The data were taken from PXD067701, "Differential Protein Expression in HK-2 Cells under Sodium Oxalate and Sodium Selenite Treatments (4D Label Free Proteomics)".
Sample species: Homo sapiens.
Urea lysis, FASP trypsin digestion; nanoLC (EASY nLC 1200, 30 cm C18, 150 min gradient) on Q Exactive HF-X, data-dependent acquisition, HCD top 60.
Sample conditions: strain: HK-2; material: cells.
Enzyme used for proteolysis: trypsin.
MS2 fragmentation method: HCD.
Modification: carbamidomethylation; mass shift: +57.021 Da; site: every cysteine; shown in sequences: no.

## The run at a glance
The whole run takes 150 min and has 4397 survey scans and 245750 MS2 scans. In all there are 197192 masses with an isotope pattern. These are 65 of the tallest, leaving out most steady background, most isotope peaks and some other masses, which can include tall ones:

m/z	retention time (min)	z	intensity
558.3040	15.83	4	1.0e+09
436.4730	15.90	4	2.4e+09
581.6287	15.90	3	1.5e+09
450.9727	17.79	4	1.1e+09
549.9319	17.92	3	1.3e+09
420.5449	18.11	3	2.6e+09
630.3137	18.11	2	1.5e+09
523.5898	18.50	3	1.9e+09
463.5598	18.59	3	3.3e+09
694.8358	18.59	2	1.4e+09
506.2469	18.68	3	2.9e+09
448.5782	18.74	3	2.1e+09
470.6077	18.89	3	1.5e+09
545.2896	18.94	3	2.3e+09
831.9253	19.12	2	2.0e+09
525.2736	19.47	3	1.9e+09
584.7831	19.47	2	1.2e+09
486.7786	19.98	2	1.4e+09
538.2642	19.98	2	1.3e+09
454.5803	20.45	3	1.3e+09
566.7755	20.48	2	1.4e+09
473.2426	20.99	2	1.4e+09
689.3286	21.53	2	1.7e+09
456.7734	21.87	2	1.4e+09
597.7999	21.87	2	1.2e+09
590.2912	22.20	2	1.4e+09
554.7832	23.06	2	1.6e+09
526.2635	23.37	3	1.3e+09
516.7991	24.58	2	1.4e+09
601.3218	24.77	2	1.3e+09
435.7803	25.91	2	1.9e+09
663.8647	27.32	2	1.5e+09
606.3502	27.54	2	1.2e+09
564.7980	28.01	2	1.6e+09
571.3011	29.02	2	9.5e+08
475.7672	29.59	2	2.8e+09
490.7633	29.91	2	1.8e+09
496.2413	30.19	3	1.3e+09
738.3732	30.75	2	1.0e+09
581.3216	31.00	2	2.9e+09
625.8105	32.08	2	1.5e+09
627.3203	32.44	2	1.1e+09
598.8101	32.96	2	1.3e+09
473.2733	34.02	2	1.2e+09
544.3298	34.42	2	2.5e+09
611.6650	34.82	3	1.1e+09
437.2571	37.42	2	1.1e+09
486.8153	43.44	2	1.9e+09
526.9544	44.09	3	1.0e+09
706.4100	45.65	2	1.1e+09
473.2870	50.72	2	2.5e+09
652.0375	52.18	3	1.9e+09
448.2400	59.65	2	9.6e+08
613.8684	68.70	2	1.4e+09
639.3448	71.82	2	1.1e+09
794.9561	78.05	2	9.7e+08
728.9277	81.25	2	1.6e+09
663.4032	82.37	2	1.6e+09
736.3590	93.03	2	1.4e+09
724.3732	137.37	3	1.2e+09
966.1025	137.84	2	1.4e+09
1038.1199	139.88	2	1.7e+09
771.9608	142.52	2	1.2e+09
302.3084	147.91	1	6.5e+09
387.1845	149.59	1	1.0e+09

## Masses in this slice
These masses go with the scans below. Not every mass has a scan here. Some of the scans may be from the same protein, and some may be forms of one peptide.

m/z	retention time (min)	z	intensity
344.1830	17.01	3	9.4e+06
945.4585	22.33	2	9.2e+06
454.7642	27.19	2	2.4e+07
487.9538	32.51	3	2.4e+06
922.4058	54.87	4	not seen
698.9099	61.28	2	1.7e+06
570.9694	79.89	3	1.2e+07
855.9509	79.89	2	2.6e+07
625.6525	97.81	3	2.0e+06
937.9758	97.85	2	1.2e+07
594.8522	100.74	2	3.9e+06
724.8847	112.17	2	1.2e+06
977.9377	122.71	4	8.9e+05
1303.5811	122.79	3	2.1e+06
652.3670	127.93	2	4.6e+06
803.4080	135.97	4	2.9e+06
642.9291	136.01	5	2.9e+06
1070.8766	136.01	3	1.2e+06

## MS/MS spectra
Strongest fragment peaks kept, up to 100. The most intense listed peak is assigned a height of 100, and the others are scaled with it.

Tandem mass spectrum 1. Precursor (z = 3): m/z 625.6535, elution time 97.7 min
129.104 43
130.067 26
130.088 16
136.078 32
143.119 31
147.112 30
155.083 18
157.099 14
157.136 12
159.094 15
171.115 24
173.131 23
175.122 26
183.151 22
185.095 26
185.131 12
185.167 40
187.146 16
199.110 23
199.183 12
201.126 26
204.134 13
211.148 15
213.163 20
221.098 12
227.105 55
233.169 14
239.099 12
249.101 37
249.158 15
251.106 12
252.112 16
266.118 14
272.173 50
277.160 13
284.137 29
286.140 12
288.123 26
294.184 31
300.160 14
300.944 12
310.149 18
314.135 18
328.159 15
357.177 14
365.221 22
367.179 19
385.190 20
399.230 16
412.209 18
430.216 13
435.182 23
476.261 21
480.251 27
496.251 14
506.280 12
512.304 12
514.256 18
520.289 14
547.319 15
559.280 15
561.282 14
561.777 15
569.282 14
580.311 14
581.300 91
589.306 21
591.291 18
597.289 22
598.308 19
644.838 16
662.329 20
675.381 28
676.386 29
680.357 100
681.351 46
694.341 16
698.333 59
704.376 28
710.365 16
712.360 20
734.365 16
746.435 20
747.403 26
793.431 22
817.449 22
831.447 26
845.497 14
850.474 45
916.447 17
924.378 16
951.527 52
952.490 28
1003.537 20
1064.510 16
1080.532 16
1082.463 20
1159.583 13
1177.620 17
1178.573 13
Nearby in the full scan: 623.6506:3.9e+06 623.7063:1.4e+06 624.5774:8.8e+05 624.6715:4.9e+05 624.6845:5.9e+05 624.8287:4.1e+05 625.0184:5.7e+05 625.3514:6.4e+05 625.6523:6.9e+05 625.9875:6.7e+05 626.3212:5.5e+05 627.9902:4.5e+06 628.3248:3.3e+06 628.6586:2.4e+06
Sequence: SPEPWTPETGLVTDAFK
Confidence: 0.99
Other contenders: none found
Source protein: Long-chain-fatty-acid--CoA ligase 4 (ACSL4, O60488) (or a close relative)
Labelled peaks:
147.11: y1
294.18: y2
365.22: y3
480.25: y4
581.30: y5
680.36: y6
793.43: y7
850.47: y8
951.53: y9
476.26: y9^2+
1177.62: y11
589.31: y11^2+
185.10: b2
314.14: b3
698.33: b6
1082.46: b10
129.10: y1-H2O
130.09: y1-NH3
277.16: y2-NH3
1159.58: y11-H2O
580.31: y11-H2O^2+
157.10: a2
286.14: a3
288.12: int(ETG)
367.18: int(PWT-H2O)
385.19: int(PWT)
159.09: imm W

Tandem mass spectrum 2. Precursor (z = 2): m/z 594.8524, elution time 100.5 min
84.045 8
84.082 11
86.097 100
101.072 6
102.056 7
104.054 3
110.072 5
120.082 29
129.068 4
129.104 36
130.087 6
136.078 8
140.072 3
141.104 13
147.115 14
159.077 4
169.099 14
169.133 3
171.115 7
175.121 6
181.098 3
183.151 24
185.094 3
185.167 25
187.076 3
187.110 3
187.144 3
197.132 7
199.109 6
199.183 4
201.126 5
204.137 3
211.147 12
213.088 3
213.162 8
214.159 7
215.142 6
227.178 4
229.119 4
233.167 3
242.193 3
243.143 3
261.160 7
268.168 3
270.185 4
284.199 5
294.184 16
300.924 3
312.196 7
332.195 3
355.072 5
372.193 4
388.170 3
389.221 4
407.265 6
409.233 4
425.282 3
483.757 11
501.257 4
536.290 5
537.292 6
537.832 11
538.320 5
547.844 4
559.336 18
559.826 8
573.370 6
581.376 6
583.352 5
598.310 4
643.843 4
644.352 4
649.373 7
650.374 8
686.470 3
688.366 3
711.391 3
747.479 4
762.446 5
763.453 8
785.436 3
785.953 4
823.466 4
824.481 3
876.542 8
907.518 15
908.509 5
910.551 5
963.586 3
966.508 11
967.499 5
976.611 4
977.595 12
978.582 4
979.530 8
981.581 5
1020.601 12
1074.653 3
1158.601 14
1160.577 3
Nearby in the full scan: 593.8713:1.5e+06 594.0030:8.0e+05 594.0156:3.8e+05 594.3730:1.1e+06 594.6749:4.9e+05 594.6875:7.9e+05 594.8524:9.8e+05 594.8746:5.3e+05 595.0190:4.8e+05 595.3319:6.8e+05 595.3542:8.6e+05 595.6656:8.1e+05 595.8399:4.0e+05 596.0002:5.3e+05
Sequence: APLCNLLLFK
Confidence: 0.99
Other contenders: none found
Source protein: Long-chain-fatty-acid--CoA ligase 4 (ACSL4, O60488)
Labelled peaks:
147.12: y1
294.18: y2
407.27: y3
747.48: y6
907.52: y7
1020.60: y8
559.34: y9^2+
169.10: b2
129.10: y1-H2O
130.09: y1-NH3
141.10: a2
388.17: int(LCN)
501.26: int(LCNL)
598.31: int(PLCNL)
711.39: int(PLCNLL)
84.08: imm K-NH3
86.10: imm L/I
120.08: imm F

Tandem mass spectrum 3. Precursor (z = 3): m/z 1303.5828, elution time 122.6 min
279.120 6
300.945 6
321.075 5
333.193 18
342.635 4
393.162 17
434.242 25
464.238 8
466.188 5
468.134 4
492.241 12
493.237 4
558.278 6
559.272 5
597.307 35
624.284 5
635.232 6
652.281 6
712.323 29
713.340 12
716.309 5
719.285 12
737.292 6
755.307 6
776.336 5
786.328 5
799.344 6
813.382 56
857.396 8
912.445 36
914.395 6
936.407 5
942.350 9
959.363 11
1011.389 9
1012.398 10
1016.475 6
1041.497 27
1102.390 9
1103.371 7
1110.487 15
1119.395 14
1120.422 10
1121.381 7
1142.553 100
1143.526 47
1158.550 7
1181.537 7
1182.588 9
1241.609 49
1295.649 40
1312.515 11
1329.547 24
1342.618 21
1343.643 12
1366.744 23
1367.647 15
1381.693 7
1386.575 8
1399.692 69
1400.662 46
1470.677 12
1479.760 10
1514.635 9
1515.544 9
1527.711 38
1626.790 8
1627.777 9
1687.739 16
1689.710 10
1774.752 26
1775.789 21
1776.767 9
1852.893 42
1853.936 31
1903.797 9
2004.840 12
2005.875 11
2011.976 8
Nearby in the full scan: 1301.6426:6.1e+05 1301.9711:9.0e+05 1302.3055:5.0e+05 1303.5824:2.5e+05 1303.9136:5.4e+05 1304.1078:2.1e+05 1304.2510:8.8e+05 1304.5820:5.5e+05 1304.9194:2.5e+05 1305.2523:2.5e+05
Sequence: FMNVCFCCPIGQGYGLTESCGAGTVTEVTDYTTGR
Confidence: 0.99
Other contenders: none found
Source protein: Long-chain-fatty-acid--CoA ligase 4 (ACSL4, O60488)
Labelled peaks:
333.19: y3
434.24: y4
597.31: y5
712.32: y6
813.38: y7
912.45: y8
1041.50: y9
1142.55: y10
1241.61: y11
1399.69: y13
1527.71: y15
1687.74: y16
279.12: b2
393.16: b3
492.24: b4
799.34: b6
959.36: b7
1119.40: b8
1329.55: b10
1386.58: b11
1514.64: b12
2005.88: b17
1381.69: y13-H2O
635.23: b5-NH3
942.35: b7-NH3
1102.39: b8-NH3
1312.52: b10-NH3
464.24: a4
321.08: int(CC)

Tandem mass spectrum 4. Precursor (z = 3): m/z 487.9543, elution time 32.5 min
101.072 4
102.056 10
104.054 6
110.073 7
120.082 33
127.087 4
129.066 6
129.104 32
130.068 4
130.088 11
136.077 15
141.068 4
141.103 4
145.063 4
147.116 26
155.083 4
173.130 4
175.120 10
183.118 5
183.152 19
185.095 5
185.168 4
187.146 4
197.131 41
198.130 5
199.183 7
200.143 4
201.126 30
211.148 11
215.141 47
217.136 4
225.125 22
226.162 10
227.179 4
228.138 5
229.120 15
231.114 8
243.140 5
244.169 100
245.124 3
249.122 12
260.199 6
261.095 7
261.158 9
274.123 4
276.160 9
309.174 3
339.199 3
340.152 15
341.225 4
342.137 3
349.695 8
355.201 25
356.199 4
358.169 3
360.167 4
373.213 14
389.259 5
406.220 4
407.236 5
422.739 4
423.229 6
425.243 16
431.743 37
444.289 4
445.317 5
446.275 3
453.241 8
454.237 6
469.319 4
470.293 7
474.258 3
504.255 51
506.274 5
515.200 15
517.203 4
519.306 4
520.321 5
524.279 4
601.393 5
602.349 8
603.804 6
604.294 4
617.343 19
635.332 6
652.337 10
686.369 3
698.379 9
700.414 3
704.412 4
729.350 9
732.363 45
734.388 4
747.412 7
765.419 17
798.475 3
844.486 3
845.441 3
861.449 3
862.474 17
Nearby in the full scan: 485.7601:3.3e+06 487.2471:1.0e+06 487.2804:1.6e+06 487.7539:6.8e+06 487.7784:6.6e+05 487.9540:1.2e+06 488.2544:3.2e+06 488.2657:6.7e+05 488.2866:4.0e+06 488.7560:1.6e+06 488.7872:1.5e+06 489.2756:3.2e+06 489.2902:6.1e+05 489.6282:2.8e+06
Sequence: unidentified

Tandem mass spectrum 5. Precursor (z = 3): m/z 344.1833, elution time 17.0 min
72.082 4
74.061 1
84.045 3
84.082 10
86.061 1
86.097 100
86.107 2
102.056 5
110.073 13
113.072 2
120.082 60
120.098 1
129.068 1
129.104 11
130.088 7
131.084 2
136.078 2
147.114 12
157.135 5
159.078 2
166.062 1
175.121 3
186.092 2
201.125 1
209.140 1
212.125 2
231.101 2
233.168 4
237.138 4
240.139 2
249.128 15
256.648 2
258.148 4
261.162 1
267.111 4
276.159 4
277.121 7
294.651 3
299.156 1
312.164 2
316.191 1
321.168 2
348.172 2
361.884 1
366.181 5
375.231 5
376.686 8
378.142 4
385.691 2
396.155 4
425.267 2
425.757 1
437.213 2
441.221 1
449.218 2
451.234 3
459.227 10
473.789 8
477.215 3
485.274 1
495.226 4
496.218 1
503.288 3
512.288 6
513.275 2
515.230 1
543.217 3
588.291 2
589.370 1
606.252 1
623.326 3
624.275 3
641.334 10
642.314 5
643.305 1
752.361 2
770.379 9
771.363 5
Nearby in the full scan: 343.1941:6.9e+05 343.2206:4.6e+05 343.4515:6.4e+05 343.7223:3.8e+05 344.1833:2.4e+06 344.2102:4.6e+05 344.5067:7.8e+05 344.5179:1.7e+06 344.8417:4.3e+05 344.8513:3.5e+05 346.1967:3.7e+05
Sequence: LFAPDPENK
Confidence: 0.85
Other contenders: none found
Source protein: Intermembrane lipid transfer protein VPS13B (VPS13B, Q7Z7G8)
Labelled peaks:
147.11: y1
74.06: y1^2+
131.08: y2^2+
385.69: y7^2+
459.23: y8^2+
261.16: b2
641.33: b6
770.38: b7
129.10: y1-H2O
130.09: y1-NH3
376.69: y7-H2O^2+
623.33: b6-H2O
752.36: b7-H2O
233.17: a2
84.05: imm E-H2O
84.08: imm K-NH3
86.10: imm L/I
102.06: imm E
120.08: imm F

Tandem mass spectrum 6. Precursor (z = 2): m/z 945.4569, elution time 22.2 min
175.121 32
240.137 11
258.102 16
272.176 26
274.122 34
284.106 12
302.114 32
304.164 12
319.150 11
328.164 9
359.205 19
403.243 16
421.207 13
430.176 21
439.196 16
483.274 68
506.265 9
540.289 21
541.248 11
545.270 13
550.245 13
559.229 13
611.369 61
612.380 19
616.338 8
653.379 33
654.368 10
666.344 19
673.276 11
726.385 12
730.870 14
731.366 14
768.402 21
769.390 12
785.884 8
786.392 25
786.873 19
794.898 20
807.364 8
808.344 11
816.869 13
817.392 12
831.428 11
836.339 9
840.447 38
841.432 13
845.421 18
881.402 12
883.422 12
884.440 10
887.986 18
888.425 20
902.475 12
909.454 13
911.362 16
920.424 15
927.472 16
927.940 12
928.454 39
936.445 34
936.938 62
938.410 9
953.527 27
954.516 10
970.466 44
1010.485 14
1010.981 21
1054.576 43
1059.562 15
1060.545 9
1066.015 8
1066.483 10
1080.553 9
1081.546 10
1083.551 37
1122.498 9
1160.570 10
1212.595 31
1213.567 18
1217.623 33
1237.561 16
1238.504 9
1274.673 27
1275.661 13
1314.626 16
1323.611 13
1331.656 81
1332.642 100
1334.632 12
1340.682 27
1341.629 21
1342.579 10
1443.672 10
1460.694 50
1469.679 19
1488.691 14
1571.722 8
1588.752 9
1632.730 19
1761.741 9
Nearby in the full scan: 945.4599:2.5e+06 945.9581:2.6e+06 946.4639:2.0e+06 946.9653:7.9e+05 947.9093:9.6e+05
Sequence: DWQEGGYTINDKPNPR
Confidence: 0.99
Other contenders: none found
Source protein: Long-chain-fatty-acid--CoA ligase 4 (ACSL4, O60488)
Labelled peaks:
175.12: y1
272.18: y2
483.27: y4
611.37: y5
726.39: y6
840.45: y7
953.53: y8
1054.58: y9
1217.62: y10
1274.67: y11
1331.66: y12
666.34: y12^2+
1460.69: y13
730.87: y13^2+
1588.75: y14
794.90: y14^2+
302.11: b2
430.18: b3
559.23: b4
673.28: b6
836.34: b7
1314.63: y12-NH3
1443.67: y13-NH3
1571.72: y14-NH3
785.88: y14-H2O^2+
786.39: y14-NH3^2+
284.11: b2-H2O
274.12: a2
936.45: precursor-H2O^2+
936.94: precursor-NH3^2+
731.37: y13^2+ 13C

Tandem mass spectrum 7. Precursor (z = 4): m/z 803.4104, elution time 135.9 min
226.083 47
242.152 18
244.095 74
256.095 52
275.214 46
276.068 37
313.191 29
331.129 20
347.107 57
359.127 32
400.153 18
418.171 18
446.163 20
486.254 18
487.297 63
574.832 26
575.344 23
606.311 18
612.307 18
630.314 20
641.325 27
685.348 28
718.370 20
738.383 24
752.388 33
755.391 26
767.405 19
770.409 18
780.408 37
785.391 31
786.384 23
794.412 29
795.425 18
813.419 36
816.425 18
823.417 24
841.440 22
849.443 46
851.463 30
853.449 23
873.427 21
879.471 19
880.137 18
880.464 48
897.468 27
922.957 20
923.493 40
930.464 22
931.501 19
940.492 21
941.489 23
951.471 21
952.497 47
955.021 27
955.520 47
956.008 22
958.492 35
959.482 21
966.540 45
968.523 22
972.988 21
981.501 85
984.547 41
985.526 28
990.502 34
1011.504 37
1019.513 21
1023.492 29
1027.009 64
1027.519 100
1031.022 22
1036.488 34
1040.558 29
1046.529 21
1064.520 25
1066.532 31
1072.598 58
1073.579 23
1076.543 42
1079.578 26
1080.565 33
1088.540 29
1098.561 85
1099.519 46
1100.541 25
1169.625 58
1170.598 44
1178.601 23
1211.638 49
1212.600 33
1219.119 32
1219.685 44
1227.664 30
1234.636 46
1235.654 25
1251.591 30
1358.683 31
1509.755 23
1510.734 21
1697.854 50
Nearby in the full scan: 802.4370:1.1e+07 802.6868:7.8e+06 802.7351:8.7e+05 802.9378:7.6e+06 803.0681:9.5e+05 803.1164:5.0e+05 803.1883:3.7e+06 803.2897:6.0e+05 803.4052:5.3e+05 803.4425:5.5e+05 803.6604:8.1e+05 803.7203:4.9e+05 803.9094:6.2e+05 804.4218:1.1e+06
Sequence: NEDSQSIVWVHAFPELFLSCLNHPDKK
Confidence: 0.99
Other contenders: none found
Source protein: Ataxin-10 (ATXN10, Q9UBB4)
Labelled peaks:
487.30: y4
738.38: y6
851.46: y7
1011.50: y8
1211.64: y10
606.31: y10^2+
1358.68: y11
1697.85: y14
849.44: y14^2+
922.96: y15^2+
958.49: y16^2+
1027.01: y17^2+
1076.54: y18^2+
1219.12: y20^2+
951.47: y24^3+
244.10: b2
359.13: b3
1100.54: b19^2+
226.08: b2-H2O
331.13: a3
1027.52: y17^2+ 13C

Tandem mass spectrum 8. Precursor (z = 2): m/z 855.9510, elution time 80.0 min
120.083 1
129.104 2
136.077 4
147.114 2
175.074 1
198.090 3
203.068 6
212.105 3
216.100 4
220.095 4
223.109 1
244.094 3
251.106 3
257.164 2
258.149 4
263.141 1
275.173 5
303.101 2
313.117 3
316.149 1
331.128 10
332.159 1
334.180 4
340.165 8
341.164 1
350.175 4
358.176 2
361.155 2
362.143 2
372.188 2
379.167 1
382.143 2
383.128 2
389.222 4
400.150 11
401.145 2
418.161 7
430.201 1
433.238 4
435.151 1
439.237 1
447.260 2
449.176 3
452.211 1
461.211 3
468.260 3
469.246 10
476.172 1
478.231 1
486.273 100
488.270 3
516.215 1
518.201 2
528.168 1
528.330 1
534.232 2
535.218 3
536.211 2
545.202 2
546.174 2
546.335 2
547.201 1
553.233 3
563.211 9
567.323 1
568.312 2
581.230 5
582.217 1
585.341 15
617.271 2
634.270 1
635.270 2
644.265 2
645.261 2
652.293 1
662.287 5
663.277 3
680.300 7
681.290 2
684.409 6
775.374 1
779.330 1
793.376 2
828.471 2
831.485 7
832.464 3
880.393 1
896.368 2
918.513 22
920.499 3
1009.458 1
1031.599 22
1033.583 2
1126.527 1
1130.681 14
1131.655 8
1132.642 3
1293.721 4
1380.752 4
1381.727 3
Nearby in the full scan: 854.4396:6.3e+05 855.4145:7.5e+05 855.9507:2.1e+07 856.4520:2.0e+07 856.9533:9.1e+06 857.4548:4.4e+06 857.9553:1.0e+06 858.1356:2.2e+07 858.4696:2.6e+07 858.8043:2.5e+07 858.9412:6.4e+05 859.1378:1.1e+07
Sequence: SDQSYVISFVVPNQK
Confidence: 0.99
Other contenders: none found
Source protein: Long-chain-fatty-acid--CoA ligase 4 (ACSL4, O60488)
Labelled peaks:
147.11: y1
275.17: y2
389.22: y3
486.27: y4
585.34: y5
684.41: y6
831.49: y7
918.51: y8
1031.60: y9
1130.68: y10
1293.72: y11
1380.75: y12
203.07: b2
331.13: b3
418.16: b4
581.23: b5
680.30: b6
793.38: b7
129.10: y1-H2O
257.16: y2-H2O
258.15: y2-NH3
372.19: y3-NH3
468.26: y4-H2O
469.25: y4-NH3
568.31: y5-NH3
313.12: b3-H2O
400.15: b4-H2O
563.21: b5-H2O
662.29: b6-H2O
663.28: b6-NH3
775.37: b7-H2O
1009.46: b9-H2O
175.07: a2
553.23: a5
198.09: int(QS-H2O)
212.11: int(PN)
216.10: int(QS)
223.11: int(SY-CO)
244.09: int(DQ)
251.11: int(SY)
263.14: int(YV)
334.18: int(SFV)
340.17: int(PNQ)
350.18: int(SYV)
361.16: int(QSY-H2O)
379.17: int(QSY)
439.24: int(VPNQ)
478.23: int(QSYV)
120.08: imm F
136.08: imm Y

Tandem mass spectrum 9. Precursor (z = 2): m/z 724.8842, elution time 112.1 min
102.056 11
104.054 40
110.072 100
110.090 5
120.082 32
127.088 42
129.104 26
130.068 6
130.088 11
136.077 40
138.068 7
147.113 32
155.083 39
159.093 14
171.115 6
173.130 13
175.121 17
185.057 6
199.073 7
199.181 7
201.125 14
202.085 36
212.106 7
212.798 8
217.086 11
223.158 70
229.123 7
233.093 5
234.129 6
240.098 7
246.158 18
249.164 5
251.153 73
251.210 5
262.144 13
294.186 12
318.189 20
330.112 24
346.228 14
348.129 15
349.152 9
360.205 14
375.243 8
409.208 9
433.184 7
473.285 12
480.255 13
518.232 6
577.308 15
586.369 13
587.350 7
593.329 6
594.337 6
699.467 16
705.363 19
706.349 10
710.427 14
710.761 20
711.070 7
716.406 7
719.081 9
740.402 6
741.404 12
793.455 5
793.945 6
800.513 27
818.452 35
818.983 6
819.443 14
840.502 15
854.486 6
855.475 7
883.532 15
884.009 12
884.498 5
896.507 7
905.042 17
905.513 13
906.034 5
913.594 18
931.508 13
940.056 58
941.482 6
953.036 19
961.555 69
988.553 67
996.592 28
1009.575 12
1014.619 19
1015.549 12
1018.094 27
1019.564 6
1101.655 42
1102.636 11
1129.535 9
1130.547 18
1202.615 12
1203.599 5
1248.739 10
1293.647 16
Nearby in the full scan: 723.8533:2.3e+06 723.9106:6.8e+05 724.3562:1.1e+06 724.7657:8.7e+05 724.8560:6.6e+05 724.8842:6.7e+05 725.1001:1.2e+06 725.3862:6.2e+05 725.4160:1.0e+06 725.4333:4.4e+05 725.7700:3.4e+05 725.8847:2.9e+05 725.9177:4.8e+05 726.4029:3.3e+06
Sequence: DTMLGLLQSDLSR
Confidence: 0.90
Other contenders: none found
Source protein: Transforming growth factor beta-1-induced transcript 1 protein (TGFB1I1, O43294)
Labelled peaks:
175.12: y1
375.24: y3
577.31: y5
705.36: y6
818.45: y7
931.51: y8
988.55: y9
1101.66: y10
217.09: b2
348.13: b3
518.23: b5
199.07: b2-H2O
330.11: b3-H2O
941.48: b9-H2O
104.05: imm M

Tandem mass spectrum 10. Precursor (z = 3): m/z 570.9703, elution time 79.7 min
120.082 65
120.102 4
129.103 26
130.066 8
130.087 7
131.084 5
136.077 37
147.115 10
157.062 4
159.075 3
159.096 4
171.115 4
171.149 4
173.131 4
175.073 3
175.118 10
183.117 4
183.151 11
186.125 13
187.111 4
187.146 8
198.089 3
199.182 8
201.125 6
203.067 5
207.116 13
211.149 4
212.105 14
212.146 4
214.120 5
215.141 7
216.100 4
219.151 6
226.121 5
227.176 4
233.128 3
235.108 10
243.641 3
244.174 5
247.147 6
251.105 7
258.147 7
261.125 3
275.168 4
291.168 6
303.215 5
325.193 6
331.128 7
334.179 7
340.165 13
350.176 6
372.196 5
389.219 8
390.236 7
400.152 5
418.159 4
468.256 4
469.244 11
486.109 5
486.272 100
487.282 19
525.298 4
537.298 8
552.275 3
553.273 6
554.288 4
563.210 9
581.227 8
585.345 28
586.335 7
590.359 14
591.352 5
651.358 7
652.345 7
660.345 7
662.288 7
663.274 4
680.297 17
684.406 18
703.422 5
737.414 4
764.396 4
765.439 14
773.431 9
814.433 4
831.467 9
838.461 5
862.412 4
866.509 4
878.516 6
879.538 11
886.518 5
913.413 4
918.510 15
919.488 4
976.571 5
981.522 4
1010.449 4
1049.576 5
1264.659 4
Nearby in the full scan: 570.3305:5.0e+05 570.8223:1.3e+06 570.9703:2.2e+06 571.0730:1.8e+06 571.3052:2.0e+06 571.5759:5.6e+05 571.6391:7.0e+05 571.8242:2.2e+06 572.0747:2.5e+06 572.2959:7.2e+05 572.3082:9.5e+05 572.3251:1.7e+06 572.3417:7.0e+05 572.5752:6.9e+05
The same neutral mass as scan 8, at another charge and at about the same time. Shared peaks include that scan's y1, y2, y3, y4, y5, y6, y7 and y8.
Sequence: SDQSYVISFVVPNQK
Confidence: 0.99
Other contenders: none found
Source protein: Long-chain-fatty-acid--CoA ligase 4 (ACSL4, O60488)
Labelled peaks:
147.12: y1
275.17: y2
389.22: y3
486.27: y4
243.64: y4^2+
585.35: y5
684.41: y6
831.47: y7
918.51: y8
203.07: b2
331.13: b3
418.16: b4
581.23: b5
680.30: b6
129.10: y1-H2O
130.09: y1-NH3
258.15: y2-NH3
372.20: y3-NH3
469.24: y4-NH3
814.43: y7-NH3
400.15: b4-H2O
563.21: b5-H2O
662.29: b6-H2O
663.27: b6-NH3
862.41: b8-H2O
1010.45: b9-NH3
175.07: a2
173.13: int(IS-CO)
198.09: int(QS-H2O)
201.13: int(IS)
207.12: int(SF-CO)
212.11: int(PN)
216.10: int(QS)
219.15: int(FV-CO)
235.11: int(SF)
247.15: int(FV)
251.11: int(SY)
334.18: int(SFV)
340.17: int(PNQ)
350.18: int(SYV)
120.08: imm F
136.08: imm Y

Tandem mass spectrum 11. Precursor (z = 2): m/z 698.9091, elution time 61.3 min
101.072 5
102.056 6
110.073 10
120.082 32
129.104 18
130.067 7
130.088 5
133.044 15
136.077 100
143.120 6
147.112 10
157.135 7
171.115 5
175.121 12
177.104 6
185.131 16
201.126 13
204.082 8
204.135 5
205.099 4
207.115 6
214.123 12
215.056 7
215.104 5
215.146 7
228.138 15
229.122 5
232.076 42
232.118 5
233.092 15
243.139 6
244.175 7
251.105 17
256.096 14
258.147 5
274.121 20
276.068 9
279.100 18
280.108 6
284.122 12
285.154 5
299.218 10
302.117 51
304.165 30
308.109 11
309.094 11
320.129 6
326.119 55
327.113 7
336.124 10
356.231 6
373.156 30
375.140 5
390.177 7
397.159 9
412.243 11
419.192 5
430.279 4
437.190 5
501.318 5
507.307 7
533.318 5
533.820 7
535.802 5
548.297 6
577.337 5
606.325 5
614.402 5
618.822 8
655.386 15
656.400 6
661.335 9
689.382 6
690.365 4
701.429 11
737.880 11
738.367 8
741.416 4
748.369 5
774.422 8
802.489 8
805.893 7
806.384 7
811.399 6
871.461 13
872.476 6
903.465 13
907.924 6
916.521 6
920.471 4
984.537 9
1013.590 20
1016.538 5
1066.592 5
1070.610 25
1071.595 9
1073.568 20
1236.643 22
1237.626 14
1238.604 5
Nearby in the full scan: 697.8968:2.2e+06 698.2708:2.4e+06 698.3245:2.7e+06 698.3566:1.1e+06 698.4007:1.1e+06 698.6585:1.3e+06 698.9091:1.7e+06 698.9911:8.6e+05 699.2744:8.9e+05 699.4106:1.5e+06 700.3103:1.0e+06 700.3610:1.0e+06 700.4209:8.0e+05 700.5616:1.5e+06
Sequence: VGGLGPNTSLAALAR
Confidence: 0.90
Other contenders: none found
Source protein: Putative RNA-binding protein 15B (RBM15B, Q8NDT2)
Labelled peaks:
175.12: y1
430.28: y4
501.32: y5
614.40: y6
701.43: y7
802.49: y8
916.52: y9
1013.59: y10
1070.61: y11
535.80: y11^2+
214.12: b3
129.10: a2

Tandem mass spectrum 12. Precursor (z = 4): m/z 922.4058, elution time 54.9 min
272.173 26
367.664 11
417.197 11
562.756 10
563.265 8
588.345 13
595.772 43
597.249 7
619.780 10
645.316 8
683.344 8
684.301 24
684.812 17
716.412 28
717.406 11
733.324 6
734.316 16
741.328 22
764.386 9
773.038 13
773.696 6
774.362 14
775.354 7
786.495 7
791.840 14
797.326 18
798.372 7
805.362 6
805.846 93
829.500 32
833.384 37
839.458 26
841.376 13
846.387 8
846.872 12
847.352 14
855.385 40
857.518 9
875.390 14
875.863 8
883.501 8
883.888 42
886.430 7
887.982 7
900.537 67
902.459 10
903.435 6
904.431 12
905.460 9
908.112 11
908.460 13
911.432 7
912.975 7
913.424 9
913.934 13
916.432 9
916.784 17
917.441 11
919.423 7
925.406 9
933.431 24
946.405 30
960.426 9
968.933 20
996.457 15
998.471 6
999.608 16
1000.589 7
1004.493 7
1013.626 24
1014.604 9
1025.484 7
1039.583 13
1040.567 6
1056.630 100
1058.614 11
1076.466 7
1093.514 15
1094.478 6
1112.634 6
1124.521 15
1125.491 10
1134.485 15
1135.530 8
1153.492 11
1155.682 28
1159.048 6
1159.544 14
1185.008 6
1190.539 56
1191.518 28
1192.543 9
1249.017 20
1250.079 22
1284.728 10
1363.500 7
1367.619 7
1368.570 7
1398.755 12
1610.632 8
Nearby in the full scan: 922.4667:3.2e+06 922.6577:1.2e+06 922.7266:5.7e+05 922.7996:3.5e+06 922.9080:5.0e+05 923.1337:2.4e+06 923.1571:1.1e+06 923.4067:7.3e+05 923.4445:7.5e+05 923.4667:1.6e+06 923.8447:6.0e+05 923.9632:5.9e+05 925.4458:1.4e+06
Sequence: MVTALGTHWHPEHFCCVSCGEPFGDEGFHER
Confidence: 0.60
Other contenders: none found
Source protein: Transforming growth factor beta-1-induced transcript 1 protein (TGFB1I1, O43294), if the peptide is right
Labelled peaks:
645.32: y5
774.36: y6
946.41: y8
1190.54: y10
595.77: y10^2+
1249.02: b21^2+
1076.47: y9-NH3

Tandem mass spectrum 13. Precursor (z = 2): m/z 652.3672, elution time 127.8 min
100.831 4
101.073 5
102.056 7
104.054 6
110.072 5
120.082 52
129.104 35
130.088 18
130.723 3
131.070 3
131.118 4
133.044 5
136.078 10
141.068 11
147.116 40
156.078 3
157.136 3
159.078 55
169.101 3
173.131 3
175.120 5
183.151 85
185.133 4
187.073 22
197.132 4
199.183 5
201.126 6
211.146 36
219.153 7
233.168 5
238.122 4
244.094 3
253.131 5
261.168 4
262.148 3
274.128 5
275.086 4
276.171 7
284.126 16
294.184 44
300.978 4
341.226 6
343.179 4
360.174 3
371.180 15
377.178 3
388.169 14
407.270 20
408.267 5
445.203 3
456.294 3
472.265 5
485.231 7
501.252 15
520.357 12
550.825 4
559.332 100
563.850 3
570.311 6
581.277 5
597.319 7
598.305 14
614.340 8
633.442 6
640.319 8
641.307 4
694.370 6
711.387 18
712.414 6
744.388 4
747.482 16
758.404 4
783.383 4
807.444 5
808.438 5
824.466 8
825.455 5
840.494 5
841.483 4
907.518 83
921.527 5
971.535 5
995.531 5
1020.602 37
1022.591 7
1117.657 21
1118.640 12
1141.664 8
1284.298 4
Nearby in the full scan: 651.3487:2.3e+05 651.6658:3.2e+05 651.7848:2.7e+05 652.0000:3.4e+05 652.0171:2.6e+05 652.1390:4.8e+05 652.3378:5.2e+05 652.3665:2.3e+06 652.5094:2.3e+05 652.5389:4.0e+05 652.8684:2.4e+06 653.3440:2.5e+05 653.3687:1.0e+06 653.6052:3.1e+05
Against scan 2, this peptide measures about 115.03 Da heavier. Recurring here: scan 2's y1, y2, y3, y6, y7, y8 and y9^2+. Shifted by that mass: that scan's b2 to 284.13 (b3 here).
Sequence: DAPLCNLLLFK
Confidence: 0.99
Other contenders: none found
Source protein: Long-chain-fatty-acid--CoA ligase 4 (ACSL4, O60488)
Labelled peaks:
147.12: y1
294.18: y2
407.27: y3
520.36: y4
633.44: y5
747.48: y6
907.52: y7
1020.60: y8
1117.66: y9
559.33: y9^2+
187.07: b2
284.13: b3
129.10: y1-H2O
130.09: y1-NH3
276.17: y2-H2O
159.08: a2
183.15: int(PL-CO)
211.15: int(PL)
274.13: int(LC)
275.09: int(CN)
371.18: int(PLC)
388.17: int(LCN)
501.25: int(LCNL)
598.31: int(PLCNL)
120.08: imm F
133.04: imm C(cam)

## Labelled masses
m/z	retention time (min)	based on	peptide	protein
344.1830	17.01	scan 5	LFAPDPENK	VPS13B
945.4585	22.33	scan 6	DWQEGGYTINDKPNPR	ACSL4
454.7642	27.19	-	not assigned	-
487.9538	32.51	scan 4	not assigned	-
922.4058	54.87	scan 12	MVTALGTHWHPEHFCCVSCGEPFGDEGFHER (uncertain)	TGFB1I1, if the peptide is right
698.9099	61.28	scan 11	VGGLGPNTSLAALAR	RBM15B
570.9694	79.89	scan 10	SDQSYVISFVVPNQK	ACSL4
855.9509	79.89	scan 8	SDQSYVISFVVPNQK	ACSL4
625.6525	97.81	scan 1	SPEPWTPETGLVTDAFK	ACSL4 (or a close relative)
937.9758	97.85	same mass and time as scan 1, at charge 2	SPEPWTPETGLVTDAFK	ACSL4 (or a close relative)
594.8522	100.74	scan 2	APLCNLLLFK	ACSL4
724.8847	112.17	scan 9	DTMLGLLQSDLSR	TGFB1I1
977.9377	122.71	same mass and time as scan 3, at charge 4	FMNVCFCCPIGQGYGLTESCGAGTVTEVTDYTTGR	ACSL4
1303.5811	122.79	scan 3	FMNVCFCCPIGQGYGLTESCGAGTVTEVTDYTTGR	ACSL4
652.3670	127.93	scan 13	DAPLCNLLLFK	ACSL4
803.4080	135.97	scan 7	NEDSQSIVWVHAFPELFLSCLNHPDKK	ATXN10
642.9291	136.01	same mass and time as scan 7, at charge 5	NEDSQSIVWVHAFPELFLSCLNHPDKK	ATXN10
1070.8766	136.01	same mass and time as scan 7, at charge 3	NEDSQSIVWVHAFPELFLSCLNHPDKK	ATXN10

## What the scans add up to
- Scans 1, 2, 3, 6, 8, 10 and 13: 6 peptides of Long-chain-fatty-acid--CoA ligase 4 (ACSL4, O60488). These scans cover residues 416-426, 453-487, 501-516, 607-621 and 674-690 of its 711 residues. 1 of the peptides could also come from a close relative.